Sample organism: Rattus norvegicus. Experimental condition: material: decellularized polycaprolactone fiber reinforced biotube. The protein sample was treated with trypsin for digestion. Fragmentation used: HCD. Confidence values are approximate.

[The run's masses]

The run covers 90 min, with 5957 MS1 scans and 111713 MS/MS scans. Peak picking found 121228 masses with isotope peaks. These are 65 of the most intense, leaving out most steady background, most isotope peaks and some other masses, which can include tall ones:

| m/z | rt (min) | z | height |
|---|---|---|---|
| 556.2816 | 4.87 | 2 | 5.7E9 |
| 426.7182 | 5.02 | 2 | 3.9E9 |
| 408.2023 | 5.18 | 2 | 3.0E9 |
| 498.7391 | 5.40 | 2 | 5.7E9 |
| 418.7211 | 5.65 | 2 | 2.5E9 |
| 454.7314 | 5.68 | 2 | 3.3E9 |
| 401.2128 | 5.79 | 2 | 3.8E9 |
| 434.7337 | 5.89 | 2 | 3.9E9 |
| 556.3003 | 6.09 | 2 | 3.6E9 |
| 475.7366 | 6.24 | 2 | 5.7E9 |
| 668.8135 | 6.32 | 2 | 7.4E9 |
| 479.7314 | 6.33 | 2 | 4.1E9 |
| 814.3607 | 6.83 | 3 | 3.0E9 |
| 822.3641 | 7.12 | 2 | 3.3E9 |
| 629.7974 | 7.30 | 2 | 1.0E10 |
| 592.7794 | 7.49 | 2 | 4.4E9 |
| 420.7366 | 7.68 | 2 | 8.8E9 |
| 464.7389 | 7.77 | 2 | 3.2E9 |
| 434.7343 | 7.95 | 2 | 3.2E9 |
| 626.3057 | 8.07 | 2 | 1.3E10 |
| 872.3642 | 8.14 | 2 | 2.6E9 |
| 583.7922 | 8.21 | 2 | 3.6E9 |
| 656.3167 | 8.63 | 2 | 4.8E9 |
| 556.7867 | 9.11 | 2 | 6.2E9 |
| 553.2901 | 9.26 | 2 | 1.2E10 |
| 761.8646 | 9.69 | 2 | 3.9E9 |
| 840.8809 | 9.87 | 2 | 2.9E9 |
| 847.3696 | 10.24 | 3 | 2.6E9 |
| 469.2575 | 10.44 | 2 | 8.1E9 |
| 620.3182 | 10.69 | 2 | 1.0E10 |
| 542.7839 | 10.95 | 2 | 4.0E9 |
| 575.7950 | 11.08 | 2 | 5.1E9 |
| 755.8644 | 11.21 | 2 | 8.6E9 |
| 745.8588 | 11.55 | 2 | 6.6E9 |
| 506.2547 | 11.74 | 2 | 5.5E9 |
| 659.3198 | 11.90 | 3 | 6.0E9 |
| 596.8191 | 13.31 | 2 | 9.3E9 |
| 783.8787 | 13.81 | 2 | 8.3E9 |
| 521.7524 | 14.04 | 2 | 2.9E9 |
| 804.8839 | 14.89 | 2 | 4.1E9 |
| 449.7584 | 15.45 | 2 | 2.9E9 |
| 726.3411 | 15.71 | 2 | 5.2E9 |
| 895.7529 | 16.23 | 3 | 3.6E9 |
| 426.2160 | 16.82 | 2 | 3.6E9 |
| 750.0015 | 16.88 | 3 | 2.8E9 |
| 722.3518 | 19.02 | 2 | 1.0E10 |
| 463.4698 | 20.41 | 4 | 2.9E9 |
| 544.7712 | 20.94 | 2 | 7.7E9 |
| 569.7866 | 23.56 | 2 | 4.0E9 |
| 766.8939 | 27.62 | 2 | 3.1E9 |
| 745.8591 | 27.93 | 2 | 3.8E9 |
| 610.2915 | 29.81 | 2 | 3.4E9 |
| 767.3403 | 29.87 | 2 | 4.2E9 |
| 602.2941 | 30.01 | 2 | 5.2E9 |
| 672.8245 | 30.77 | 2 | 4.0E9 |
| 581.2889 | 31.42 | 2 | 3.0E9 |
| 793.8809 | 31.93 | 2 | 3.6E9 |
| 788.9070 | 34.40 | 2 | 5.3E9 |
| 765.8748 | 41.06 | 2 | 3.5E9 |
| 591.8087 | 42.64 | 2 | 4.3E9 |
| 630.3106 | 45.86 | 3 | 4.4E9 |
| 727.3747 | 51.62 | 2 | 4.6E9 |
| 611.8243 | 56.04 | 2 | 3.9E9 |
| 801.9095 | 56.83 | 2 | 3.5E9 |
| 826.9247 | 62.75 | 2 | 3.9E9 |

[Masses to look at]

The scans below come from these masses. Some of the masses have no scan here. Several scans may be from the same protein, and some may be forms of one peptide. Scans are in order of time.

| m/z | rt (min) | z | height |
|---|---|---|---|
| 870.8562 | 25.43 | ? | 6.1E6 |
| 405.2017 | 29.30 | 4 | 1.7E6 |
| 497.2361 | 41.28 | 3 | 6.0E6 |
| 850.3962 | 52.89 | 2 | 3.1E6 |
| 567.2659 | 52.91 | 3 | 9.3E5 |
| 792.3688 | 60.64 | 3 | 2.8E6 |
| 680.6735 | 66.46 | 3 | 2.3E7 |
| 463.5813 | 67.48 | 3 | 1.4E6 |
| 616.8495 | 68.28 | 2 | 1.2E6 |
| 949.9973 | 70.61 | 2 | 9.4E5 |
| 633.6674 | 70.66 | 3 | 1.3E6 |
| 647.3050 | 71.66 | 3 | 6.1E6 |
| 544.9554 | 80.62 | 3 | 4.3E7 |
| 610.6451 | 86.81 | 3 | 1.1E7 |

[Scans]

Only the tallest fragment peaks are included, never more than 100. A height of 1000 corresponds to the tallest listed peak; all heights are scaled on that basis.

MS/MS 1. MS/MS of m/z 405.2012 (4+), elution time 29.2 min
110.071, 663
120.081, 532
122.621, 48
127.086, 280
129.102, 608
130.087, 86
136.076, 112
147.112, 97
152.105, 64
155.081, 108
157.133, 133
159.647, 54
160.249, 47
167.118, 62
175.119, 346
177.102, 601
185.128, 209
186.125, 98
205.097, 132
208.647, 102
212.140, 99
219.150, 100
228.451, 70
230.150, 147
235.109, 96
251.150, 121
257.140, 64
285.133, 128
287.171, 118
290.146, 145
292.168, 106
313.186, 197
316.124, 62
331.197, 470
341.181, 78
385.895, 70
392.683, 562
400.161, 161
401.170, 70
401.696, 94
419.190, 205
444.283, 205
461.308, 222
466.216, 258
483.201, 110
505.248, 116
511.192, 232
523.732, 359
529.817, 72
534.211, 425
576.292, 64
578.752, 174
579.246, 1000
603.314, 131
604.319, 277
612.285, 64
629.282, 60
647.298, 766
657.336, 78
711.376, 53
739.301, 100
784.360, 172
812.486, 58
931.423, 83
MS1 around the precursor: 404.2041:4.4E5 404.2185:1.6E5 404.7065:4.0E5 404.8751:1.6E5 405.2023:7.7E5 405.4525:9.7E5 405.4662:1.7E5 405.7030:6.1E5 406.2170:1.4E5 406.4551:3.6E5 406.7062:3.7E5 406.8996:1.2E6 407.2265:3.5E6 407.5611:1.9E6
Proposed sequence: KTTLQDFHLDEDR
Est. probability: 99%
Protein: Alpha-2 antiplasmin (Serpinf1, Q68G45)
Matched peaks:
175.119,y1 +R
290.146,y2 +D
419.190,y3 +E
534.211,y4 +D
647.298,y5 +L
784.360,y6 +H
392.683,y6^2+
931.423,y7 +F
466.216,y7^2+
523.732,y8^2+ +D
230.150,b2 +KT
331.197,b3 +T
444.283,b4 +L
629.282,y5-18
578.752,y9-18^2+
579.246,y9-17^2+
212.140,b2-18
313.186,b3-18
251.150,int(HL)
257.140,int(FH-28)
285.133,int(FH)
400.161,int(DFH)
110.071,imm(H)
120.081,imm(F)

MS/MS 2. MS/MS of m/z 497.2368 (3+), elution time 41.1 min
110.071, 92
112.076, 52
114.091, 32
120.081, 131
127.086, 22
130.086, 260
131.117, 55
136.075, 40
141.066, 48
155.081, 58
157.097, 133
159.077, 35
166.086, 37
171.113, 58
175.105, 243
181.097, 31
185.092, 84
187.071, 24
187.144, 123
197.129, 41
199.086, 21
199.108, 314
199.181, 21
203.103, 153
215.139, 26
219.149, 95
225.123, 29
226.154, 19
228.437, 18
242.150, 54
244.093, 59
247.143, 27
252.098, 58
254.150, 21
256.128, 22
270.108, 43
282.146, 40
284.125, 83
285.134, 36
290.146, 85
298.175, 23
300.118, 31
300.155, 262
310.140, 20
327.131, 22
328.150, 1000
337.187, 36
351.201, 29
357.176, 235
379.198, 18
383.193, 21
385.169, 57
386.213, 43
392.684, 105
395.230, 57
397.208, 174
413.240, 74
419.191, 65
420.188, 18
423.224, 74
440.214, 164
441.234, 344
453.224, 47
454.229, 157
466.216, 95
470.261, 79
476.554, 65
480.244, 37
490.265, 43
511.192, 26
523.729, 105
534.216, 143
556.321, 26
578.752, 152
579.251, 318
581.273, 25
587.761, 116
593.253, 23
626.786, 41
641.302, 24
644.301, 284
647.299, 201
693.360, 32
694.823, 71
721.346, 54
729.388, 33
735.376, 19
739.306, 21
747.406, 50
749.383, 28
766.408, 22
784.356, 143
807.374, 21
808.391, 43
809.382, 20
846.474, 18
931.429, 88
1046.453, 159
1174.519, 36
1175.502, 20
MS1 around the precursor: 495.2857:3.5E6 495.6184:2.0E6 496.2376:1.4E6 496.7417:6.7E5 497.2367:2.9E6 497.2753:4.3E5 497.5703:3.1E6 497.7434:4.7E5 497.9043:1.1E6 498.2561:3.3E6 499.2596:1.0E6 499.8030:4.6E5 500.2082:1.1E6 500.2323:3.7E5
Compared with scan 1, this peptide measures about 128.09 Da lighter. The peaks in common include that scan's y3, y4, y5, y6, y6^2+, y7, y7^2+ and y8^2+.
Proposed sequence: TTLQDFHLDEDR
Est. probability: 99%
Protein: Alpha-2 antiplasmin (Serpinf1, Q68G45)
Matched peaks:
290.146,y2 +DR
419.191,y3 +E
534.216,y4 +D
647.299,y5 +L
784.356,y6 +H
392.684,y6^2+
931.429,y7 +F
466.216,y7^2+
1046.453,y8 +D
523.729,y8^2+
1174.519,y9 +Q
587.761,y9^2+
644.301,y10^2+ +L
694.823,y11^2+ +T
203.103,b2 +TT
578.752,y9-18^2+
579.251,y9-17^2+
185.092,b2-18
298.175,b3-18
175.105,a2
357.176,int(LQD)
110.071,imm(H)
120.081,imm(F)

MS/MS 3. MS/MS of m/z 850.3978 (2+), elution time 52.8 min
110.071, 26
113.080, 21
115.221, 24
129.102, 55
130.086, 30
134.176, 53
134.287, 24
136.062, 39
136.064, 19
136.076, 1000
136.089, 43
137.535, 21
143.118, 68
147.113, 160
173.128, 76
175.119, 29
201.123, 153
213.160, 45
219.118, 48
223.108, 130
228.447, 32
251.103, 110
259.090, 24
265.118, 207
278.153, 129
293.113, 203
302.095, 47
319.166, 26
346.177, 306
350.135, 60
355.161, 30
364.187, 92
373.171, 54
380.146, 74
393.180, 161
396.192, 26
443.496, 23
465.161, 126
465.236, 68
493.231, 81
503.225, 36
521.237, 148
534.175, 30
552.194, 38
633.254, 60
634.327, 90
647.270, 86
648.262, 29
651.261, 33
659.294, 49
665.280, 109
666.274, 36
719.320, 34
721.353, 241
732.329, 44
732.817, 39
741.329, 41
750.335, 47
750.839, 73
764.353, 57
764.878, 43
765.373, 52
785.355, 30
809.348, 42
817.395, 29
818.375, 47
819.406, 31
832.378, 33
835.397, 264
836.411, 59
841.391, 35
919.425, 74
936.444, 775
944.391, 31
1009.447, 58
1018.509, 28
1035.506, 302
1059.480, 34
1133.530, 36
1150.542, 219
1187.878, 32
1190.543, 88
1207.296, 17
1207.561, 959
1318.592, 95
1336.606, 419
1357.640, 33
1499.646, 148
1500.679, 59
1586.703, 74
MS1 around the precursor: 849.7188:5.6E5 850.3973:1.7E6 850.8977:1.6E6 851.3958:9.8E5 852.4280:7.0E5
Proposed sequence: LSYEGDVTNSLQDMK
Est. probability: 99%
Protein: Alpha-2 antiplasmin (Serpinf1, Q68G45)
Matched peaks:
147.113,y1 +K
278.153,y2 +M
393.180,y3 +D
521.237,y4 +Q
634.327,y5 +L
721.353,y6 +S
835.397,y7 +N
936.444,y8 +T
1035.506,y9 +V
1150.542,y10 +D
1207.561,y11 +G
1336.606,y12 +E
750.335,y13^2+ +Y
1586.703,y14 +S
201.123,b2 +LS
364.187,b3 +Y
493.231,b4 +E
665.280,b6 +GD
764.353,b7 +V
129.102,y1-18
130.086,y1-17
503.225,y4-18
817.395,y7-18
818.375,y7-17
919.425,y8-17
1133.530,y10-17
1190.543,y11-17
1318.592,y12-18
741.329,y13-18^2+
346.177,b3-18
647.270,b6-18
173.128,a2
465.236,a4
841.391,precursor-18^2+
223.108,int(SY-28)
251.103,int(SY)
265.118,int(YE-28)
293.113,int(YE)
350.135,int(YEG)
373.171,int(GDVT)
380.146,int(SYE)
465.161,int(YEGD)
136.076,imm(Y)
750.839,y13^2+ M+1

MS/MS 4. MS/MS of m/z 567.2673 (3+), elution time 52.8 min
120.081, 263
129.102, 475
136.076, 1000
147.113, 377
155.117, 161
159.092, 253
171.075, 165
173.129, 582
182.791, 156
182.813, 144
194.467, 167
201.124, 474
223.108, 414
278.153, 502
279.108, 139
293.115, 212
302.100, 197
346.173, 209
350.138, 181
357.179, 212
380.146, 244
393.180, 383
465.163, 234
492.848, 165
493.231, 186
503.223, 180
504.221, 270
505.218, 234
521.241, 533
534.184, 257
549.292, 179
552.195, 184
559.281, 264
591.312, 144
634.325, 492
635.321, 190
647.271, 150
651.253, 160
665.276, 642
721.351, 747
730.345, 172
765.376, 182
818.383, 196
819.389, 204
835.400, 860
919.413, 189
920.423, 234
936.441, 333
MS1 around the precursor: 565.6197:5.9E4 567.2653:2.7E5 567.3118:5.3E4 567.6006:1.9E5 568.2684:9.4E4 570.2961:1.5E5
Same neutral mass as scan 3, in a different charge state and at about the same time. Recurring here: that scan's y1, y2, y3, y4, y5, y6, y7 and y8.
Proposed sequence: LSYEGDVTNSLQDMK
Est. probability: 99%
Protein: Alpha-2 antiplasmin (Serpinf1, Q68G45)
Matched peaks:
147.113,y1 +K
278.153,y2 +M
393.180,y3 +D
521.241,y4 +Q
634.325,y5 +L
721.351,y6 +S
835.400,y7 +N
936.441,y8 +T
201.124,b2 +LS
493.231,b4 +YE
665.276,b6 +GD
129.102,y1-18
503.223,y4-18
504.221,y4-17
818.383,y7-17
919.413,y8-17
346.173,b3-18
647.271,b6-18
173.129,a2
293.115,int(YE)
302.100,int(EGD)
357.179,int(LQD)
380.146,int(SYE)
465.163,int(YEGD)
136.076,imm(Y)
819.389,y7-17 M+1

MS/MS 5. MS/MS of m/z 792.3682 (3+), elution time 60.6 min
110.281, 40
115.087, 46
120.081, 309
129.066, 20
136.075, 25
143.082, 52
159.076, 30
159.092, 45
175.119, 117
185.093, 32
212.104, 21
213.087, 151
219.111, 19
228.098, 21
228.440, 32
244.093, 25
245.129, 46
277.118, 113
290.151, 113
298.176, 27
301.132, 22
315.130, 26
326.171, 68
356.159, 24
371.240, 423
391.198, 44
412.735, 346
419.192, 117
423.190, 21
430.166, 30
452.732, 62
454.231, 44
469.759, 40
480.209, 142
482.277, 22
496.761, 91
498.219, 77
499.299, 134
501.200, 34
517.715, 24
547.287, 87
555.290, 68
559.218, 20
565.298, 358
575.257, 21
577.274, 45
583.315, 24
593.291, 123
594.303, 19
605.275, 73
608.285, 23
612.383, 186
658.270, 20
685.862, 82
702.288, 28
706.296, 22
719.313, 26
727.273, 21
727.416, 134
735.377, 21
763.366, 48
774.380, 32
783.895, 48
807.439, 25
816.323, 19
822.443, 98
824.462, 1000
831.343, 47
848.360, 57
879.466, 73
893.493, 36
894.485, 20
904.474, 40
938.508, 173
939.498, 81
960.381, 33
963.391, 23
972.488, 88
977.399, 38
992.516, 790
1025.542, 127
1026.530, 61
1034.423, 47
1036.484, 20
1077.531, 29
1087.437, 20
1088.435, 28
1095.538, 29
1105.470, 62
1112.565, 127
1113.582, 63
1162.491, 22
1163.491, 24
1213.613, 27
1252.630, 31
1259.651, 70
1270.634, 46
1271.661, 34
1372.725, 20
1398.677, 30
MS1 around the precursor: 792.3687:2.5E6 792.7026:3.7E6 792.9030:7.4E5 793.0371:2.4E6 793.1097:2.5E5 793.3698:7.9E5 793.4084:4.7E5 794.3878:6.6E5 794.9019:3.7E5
Proposed sequence: AAFEWNEEGAGTSSNPDLQPVR
Est. probability: 99%
Protein: Alpha-2 antiplasmin (Serpinf1, Q68G45)
Matched peaks:
175.119,y1 +R
371.240,y3 +PV
499.299,y4 +Q
612.383,y5 +L
727.416,y6 +D
824.462,y7 +P
412.735,y7^2+
938.508,y8 +N
469.759,y8^2+
1025.542,y9 +S
1112.565,y10 +S
1213.613,y11 +T
1270.634,y12 +G
1398.677,y14 +GA
143.082,b2 +AA
290.151,b3 +F
419.192,b4 +E
605.275,b5 +W
719.313,b6 +N
848.360,b7 +E
977.399,b8 +E
1034.423,b9 +G
1105.470,b10 +A
1162.491,b11 +G
482.277,y4-17
298.176,y5-17^2+
807.439,y7-17
1095.538,y10-17
1252.630,y12-18
702.288,b6-17
831.343,b7-17
960.381,b8-17
1087.437,b10-18
1088.435,b10-17
115.087,a2
391.198,a4
577.274,a5
129.066,int(GA)
159.076,int(GT)
185.093,int(PD-28)
212.104,int(NP)
213.087,int(PD)
219.111,int(AF)
244.093,int(NE)
277.118,int(FE)
301.132,int(WN)
315.130,int(EGAG)
326.171,int(PDL)
454.231,int(PDLQ)
559.218,int(EWNE)
120.081,imm(F)
159.092,imm(W)
1163.491,b11 M+1

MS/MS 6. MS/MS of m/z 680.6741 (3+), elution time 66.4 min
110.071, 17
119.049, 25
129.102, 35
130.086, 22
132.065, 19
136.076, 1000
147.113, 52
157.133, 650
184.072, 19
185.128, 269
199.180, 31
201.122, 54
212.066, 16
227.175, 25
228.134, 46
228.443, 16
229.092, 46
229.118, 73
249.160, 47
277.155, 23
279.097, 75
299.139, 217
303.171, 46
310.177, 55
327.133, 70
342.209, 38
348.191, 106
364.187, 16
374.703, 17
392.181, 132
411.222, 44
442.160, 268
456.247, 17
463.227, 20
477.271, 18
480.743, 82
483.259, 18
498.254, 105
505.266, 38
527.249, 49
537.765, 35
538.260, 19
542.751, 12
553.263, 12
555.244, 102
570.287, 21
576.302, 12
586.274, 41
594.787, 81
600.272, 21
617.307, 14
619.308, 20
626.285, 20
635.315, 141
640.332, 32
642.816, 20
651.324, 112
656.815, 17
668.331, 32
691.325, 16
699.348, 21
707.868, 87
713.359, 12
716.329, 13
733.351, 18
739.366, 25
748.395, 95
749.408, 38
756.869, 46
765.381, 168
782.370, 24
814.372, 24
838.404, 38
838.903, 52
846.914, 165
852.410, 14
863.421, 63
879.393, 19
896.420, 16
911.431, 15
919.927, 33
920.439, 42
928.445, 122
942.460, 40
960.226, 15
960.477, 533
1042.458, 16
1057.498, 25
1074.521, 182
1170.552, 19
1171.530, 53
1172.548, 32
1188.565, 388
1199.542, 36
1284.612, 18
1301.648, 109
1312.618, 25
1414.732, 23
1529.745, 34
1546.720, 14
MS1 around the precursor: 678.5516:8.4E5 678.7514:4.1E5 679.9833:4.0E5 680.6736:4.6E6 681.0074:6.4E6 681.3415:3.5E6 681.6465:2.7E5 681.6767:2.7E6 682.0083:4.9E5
Proposed sequence: ALYYDLINNPDIHSTYK
Est. probability: 99%
Protein: Alpha-2 antiplasmin (Serpinf1, Q68G45)
Matched peaks:
147.113,y1 +K
310.177,y2 +Y
411.222,y3 +T
498.254,y4 +S
635.315,y5 +H
748.395,y6 +I
374.703,y6^2+
863.421,y7 +D
960.477,y8 +P
480.743,y8^2+
1074.521,y9 +N
537.765,y9^2+
1188.565,y10 +N
594.787,y10^2+
1301.648,y11 +I
651.324,y11^2+
1414.732,y12 +L
707.868,y12^2+
1529.745,y13 +D
765.381,y13^2+
846.914,y14^2+ +Y
928.445,y15^2+ +Y
185.128,b2 +AL
348.191,b3 +Y
626.285,b5 +YD
739.366,b6 +L
129.102,y1-18
130.086,y1-17
617.307,y5-18
942.460,y8-18
1057.498,y9-17
1170.552,y10-18
1171.530,y10-17
586.274,y10-17^2+
1284.612,y11-17
642.816,y11-17^2+
756.869,y13-17^2+
838.404,y14-17^2+
919.927,y15-17^2+
157.133,a2
199.180,int(LI-28)
201.122,int(DL-28)
227.175,int(LI)
228.134,int(IN)
229.092,int(NN)
229.118,int(DL)
249.160,int(LY-28)
277.155,int(LY)
279.097,int(YD)
299.139,int(YY-28)
327.133,int(YY)
392.181,int(YDL)
442.160,int(YYD)
456.247,int(DLIN)
463.227,int(PDIH)
505.266,int(YDLI)
555.244,int(LYYD)
110.071,imm(H)
136.076,imm(Y)
838.903,y14-17^2+ M+1

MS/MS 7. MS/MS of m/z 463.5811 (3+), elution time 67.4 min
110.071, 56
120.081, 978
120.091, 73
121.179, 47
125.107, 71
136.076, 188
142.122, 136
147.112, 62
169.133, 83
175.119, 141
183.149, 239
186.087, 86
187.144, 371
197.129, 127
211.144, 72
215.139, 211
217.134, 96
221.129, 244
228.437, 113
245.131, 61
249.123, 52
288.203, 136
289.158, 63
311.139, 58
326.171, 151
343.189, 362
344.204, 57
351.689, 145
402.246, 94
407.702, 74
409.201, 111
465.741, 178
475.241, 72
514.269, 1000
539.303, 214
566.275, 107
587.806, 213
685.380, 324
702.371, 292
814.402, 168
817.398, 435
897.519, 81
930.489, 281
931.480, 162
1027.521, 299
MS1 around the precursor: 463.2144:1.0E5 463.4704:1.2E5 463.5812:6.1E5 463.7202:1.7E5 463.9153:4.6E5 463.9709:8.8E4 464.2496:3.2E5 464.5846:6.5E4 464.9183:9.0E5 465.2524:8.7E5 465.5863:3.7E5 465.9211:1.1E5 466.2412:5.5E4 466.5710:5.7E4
Proposed sequence: LTFPLDYHLNR
Est. probability: 99%
Protein: Alpha-2 antiplasmin (Serpinf1, Q68G45)
Matched peaks:
175.119,y1 +R
289.158,y2 +N
402.246,y3 +L
539.303,y4 +H
702.371,y5 +Y
351.689,y5^2+
817.398,y6 +D
409.201,y6^2+
930.489,y7 +L
465.741,y7^2+
1027.521,y8 +P
514.269,y8^2+
587.806,y9^2+ +F
215.139,b2 +LT
197.129,b2-18
187.144,a2
183.149,int(PL-28)
211.144,int(PL)
221.129,int(TF-28)
249.123,int(TF)
326.171,int(PLD)
110.071,imm(H)
120.081,imm(F)
136.076,imm(Y)

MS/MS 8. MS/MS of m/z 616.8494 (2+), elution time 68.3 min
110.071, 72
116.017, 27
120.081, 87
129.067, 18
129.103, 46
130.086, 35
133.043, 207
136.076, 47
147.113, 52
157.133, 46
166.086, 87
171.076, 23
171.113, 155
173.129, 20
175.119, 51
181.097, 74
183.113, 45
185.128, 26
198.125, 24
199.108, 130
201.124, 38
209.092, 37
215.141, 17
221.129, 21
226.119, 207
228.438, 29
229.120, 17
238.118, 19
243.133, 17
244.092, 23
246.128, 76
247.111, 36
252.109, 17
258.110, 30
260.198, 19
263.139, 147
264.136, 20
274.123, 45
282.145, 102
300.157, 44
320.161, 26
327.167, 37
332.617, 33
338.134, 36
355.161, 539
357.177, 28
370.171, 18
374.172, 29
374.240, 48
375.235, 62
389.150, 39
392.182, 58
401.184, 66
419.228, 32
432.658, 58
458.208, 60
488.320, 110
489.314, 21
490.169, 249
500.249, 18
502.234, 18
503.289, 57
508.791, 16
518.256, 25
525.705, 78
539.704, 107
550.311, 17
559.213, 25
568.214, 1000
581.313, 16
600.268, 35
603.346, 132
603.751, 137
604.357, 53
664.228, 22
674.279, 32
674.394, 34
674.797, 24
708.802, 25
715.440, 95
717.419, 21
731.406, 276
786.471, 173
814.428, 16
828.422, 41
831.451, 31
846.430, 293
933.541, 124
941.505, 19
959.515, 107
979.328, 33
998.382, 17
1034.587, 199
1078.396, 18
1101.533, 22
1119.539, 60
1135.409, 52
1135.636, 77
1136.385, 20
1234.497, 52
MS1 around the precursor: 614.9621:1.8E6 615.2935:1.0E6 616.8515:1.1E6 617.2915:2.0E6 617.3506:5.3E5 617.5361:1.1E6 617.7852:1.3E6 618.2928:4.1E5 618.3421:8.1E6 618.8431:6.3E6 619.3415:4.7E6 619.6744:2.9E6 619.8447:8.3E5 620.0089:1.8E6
Proposed sequence: PTTFAVIENLK
Est. probability: 99%
Protein: C1GALT1-specific chaperone 1 (C1galt1c1, Q499P3)
Matched peaks:
147.113,y1 +K
260.198,y2 +L
374.240,y3 +N
503.289,y4 +E
715.440,y6 +VI
786.471,y7 +A
933.541,y8 +F
1034.587,y9 +T
1135.636,y10 +T
199.108,b2 +PT
300.157,b3 +T
518.256,b5 +FA
129.103,y1-18
130.086,y1-17
508.791,y9-18^2+
181.097,b2-18
282.145,b3-18
500.249,b5-18
171.113,a2
320.161,int(TFA)
357.177,int(IEN)
419.228,int(TFAV)
120.081,imm(F)

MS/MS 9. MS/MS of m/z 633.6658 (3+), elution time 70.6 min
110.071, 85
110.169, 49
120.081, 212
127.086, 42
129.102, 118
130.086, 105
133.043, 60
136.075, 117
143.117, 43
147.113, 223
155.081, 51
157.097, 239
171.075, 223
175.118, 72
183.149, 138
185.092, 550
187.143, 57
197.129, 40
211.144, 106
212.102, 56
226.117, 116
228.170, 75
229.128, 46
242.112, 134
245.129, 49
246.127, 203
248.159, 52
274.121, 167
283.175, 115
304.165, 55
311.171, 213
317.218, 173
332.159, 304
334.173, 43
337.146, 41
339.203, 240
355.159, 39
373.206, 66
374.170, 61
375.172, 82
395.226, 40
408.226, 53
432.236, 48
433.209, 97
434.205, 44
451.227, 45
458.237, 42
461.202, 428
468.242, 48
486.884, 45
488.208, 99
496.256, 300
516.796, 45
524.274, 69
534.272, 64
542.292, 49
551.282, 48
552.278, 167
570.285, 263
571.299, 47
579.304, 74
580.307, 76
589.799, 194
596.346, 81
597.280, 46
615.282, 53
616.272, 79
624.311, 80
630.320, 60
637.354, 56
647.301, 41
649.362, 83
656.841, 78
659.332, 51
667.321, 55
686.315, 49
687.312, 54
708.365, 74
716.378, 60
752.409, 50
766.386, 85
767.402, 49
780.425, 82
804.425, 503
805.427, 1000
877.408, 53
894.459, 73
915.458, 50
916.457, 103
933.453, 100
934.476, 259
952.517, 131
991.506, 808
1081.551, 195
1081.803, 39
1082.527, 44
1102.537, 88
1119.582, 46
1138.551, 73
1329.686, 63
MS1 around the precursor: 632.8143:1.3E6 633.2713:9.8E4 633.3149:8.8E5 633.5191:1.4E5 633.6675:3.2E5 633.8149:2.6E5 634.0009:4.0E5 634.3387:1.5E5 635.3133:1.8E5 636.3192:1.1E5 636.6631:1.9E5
Proposed sequence: TSAPGGVPLQPQELEFTK
Est. probability: 99%
Protein: Cytochrome b-c1 complex subunit 2, mitochondrial (Uqcrc2, P32551)
Matched peaks:
147.113,y1 +K
248.159,y2 +T
395.226,y3 +F
524.274,y4 +E
637.354,y5 +L
766.386,y6 +E
894.459,y7 +Q
991.506,y8 +P
496.256,y8^2+
1119.582,y9 +Q
1329.686,y11 +PL
570.285,b7
780.425,b9 +PL
129.102,y1-18
130.086,y1-17
1102.537,y9-17
551.282,y9-18^2+
656.841,y11-17^2+
171.075,b2-18
242.112,b3-18
552.278,b7-18
542.292,a7
212.102,int(PGG)
226.117,int(APG)
311.171,int(PGGV)
339.203,int(PLQ)
355.159,int(PQE)
468.242,int(PQEL)
120.081,imm(F)

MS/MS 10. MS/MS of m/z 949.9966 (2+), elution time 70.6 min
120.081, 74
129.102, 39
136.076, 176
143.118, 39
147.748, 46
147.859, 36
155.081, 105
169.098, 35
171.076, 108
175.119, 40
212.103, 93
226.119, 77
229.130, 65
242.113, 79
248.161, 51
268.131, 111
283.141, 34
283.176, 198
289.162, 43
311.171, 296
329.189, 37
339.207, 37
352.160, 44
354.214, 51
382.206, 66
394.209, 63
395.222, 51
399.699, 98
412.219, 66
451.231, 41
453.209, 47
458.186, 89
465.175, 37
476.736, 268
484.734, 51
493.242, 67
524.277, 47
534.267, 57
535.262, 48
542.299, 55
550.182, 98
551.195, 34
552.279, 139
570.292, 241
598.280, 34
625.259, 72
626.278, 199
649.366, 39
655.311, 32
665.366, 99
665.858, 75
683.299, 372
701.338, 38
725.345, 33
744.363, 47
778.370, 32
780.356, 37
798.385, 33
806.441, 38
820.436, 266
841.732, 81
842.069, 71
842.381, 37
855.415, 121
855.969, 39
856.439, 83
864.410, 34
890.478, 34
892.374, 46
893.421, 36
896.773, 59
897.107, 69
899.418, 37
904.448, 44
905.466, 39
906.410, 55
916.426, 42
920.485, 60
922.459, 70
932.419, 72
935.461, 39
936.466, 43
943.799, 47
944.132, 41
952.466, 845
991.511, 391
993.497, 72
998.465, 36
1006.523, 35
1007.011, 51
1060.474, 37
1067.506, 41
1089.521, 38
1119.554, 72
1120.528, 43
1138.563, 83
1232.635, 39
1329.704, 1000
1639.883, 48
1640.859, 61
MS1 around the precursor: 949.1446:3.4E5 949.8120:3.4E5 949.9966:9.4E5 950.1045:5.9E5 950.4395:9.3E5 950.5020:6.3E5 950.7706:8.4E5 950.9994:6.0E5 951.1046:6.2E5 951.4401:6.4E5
Same neutral mass as scan 9, in a different charge state and at about the same time. Shared peaks include that scan's b7, y2, y3, y4, y8 and y11.
Proposed sequence: TSAPGGVPLQPQELEFTK
Est. probability: 99%
Protein: Cytochrome b-c1 complex subunit 2, mitochondrial (Uqcrc2, P32551)
Matched peaks:
248.161,y2 +TK
395.222,y3 +F
524.277,y4 +E
991.511,y8
1119.554,y9 +Q
1232.635,y10 +L
1329.704,y11 +P
665.366,y11^2+
1639.883,y15
820.436,y15^2+
855.969,y16^2+ +A
570.292,b7
129.102,y1-18
171.076,b2-18
242.113,b3-18
453.209,b6-18
552.279,b7-18
890.478,b10-18
212.103,int(PGG)
226.119,int(APG)
283.141,int(APGG)
311.171,int(PGGV)
120.081,imm(F)

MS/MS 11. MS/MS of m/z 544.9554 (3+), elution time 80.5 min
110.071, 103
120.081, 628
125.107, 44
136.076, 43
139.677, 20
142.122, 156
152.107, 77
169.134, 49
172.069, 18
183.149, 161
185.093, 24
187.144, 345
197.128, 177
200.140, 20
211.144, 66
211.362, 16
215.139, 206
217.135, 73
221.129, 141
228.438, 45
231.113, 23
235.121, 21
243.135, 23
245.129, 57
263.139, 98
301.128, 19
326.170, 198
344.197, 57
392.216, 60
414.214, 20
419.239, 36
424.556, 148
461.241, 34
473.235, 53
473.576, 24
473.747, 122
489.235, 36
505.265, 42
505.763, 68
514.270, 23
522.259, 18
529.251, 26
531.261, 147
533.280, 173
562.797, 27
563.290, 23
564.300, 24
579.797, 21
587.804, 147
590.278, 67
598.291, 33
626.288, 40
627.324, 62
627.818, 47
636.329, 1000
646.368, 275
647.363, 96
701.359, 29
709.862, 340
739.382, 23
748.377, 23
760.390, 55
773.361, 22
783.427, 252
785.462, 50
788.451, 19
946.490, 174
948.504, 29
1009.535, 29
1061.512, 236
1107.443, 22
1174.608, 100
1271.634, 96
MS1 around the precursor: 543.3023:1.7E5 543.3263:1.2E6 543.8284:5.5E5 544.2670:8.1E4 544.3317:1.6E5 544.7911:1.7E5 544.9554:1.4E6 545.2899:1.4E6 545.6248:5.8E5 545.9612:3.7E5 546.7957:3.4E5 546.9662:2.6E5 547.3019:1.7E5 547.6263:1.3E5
Compared with scan 7, the neutral mass is about 244.12 Da heavier. Recurring here: that scan's b2. Moved by the same mass: scan 7's y1 to 419.239 (y3 here), y2 to 533.280 (y4 here), y3 to 646.368 (y5 here), y4 to 783.427 (y6 here), y5 to 946.490 (y7 here).
Proposed sequence: LTFPLDYHLNRPF
Est. probability: 99%
Protein: Alpha-2 antiplasmin (Serpinf1, Q68G45)
Matched peaks:
263.139,y2 +PF
419.239,y3 +R
533.280,y4 +N
646.368,y5 +L
783.427,y6 +H
392.216,y6^2+
946.490,y7 +Y
473.747,y7^2+
1061.512,y8 +D
531.261,y8^2+
1174.608,y9 +L
587.804,y9^2+
1271.634,y10 +P
636.329,y10^2+
424.556,y10^3+
709.862,y11^2+ +F
473.576,y11^3+
760.390,y12^2+ +T
215.139,b2 +LT
245.129,y2-18
522.259,y8-18^2+
627.324,y10-18^2+
627.818,y10-17^2+
701.359,y11-17^2+
197.128,b2-18
344.197,b3-18
187.144,a2
183.149,int(PL-28)
211.144,int(PL)
301.128,int(YH)
326.170,int(PLD)
414.214,int(YHL)
489.235,int(PLDY)
739.382,int(PLDYHL)
110.071,imm(H)
120.081,imm(F)
136.076,imm(Y)

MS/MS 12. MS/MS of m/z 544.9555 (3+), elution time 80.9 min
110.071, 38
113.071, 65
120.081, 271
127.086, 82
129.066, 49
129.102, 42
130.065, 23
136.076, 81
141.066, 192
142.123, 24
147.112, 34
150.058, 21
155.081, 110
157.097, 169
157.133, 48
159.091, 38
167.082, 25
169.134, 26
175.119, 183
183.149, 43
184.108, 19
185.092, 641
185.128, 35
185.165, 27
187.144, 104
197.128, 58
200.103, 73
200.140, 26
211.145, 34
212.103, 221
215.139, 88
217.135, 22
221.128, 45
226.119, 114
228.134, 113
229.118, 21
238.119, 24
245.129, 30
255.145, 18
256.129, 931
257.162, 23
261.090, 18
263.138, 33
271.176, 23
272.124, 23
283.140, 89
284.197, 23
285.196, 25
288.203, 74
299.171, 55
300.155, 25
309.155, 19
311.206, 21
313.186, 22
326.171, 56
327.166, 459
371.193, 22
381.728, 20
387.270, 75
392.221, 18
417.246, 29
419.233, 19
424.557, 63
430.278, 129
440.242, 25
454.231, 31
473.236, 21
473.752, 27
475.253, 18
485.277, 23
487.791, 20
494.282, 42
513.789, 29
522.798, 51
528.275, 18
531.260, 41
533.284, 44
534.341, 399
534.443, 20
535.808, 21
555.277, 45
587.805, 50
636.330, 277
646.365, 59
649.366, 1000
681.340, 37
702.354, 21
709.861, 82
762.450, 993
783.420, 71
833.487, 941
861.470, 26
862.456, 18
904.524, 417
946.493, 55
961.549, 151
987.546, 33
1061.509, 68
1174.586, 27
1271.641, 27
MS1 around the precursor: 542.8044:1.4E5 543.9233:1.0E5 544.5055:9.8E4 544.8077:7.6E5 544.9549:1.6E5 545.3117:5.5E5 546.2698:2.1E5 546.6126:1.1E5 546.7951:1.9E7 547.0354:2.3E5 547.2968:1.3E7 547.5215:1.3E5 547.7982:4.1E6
Same precursor as scan 11 and at about the same time. Shared peaks include that scan's y8, y8^2+, y9, y9^2+, y10, y10^2+, y10^3+ and y11^2+.
Proposed sequence: LTFPLDYHLNRPF
Est. probability: 90%
Protein: Alpha-2 antiplasmin (Serpinf1, Q68G45)
Matched peaks:
263.138,y2 +PF
419.233,y3 +R
533.284,y4 +N
646.365,y5 +L
783.420,y6 +H
392.221,y6^2+
946.493,y7 +Y
473.752,y7^2+
1061.509,y8 +D
531.260,y8^2+
1174.586,y9 +L
587.805,y9^2+
1271.641,y10 +P
636.330,y10^2+
424.557,y10^3+
709.861,y11^2+ +F
215.139,b2 +LT
245.129,y2-18
197.128,b2-18
187.144,a2
110.071,imm(H)
120.081,imm(F)
136.076,imm(Y)

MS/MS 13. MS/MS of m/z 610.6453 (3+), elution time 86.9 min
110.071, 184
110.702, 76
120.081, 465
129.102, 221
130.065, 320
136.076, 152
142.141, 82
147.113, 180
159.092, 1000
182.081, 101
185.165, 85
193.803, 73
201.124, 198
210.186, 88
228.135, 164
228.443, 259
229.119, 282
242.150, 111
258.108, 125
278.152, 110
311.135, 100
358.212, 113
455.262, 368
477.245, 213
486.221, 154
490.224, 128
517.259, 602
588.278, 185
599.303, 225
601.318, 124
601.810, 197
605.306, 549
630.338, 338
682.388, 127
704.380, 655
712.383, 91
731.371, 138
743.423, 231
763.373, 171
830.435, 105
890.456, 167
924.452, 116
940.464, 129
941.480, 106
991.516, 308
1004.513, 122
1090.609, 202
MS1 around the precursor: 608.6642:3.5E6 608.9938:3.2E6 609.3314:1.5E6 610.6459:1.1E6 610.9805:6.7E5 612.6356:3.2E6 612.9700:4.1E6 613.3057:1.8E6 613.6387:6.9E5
Proposed sequence: IDLQEINNWVQAQMK
Est. probability: 99%
Protein: Alpha-2 antiplasmin (Serpinf1, Q68G45)
Matched peaks:
147.113,y1 +K
278.152,y2 +M
477.245,y4 +AQ
605.306,y5 +Q
704.380,y6 +V
890.456,y7 +W
1004.513,y8 +N
229.119,b2 +ID
599.303,b5 +LQE
712.383,b6 +I
940.464,b8 +NN
129.102,y1-18
588.278,y5-17
201.124,a2
228.135,int(IN)
242.150,int(LQ)
258.108,int(QE)
486.221,int(DLQE)
159.092,imm(W)

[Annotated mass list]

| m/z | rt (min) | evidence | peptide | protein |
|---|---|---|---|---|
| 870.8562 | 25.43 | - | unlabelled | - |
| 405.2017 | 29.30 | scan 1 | KTTLQDFHLDEDR | Serpinf1 |
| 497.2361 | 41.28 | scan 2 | TTLQDFHLDEDR | Serpinf1 |
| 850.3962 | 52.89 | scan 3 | LSYEGDVTNSLQDMK | Serpinf1 |
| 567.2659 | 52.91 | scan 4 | LSYEGDVTNSLQDMK | Serpinf1 |
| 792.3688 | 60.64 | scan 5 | AAFEWNEEGAGTSSNPDLQPVR | Serpinf1 |
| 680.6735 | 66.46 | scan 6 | ALYYDLINNPDIHSTYK | Serpinf1 |
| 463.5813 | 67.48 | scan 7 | LTFPLDYHLNR | Serpinf1 |
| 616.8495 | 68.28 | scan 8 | PTTFAVIENLK | C1galt1c1 |
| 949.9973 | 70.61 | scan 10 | TSAPGGVPLQPQELEFTK | Uqcrc2 |
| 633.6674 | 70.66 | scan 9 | TSAPGGVPLQPQELEFTK | Uqcrc2 |
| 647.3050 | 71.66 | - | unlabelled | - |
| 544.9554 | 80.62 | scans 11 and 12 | LTFPLDYHLNRPF | Serpinf1 |
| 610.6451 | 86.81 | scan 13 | IDLQEINNWVQAQMK | Serpinf1 |

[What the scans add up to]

- Scans 1, 2, 3, 4, 5, 6, 7, 11, 12 and 13: 8 peptides of Alpha-2 antiplasmin (Serpinf1, Q68G45). These scans cover residues 107-123, 175-189, 225-237, 319-333 and 360-394 of its 418 residues.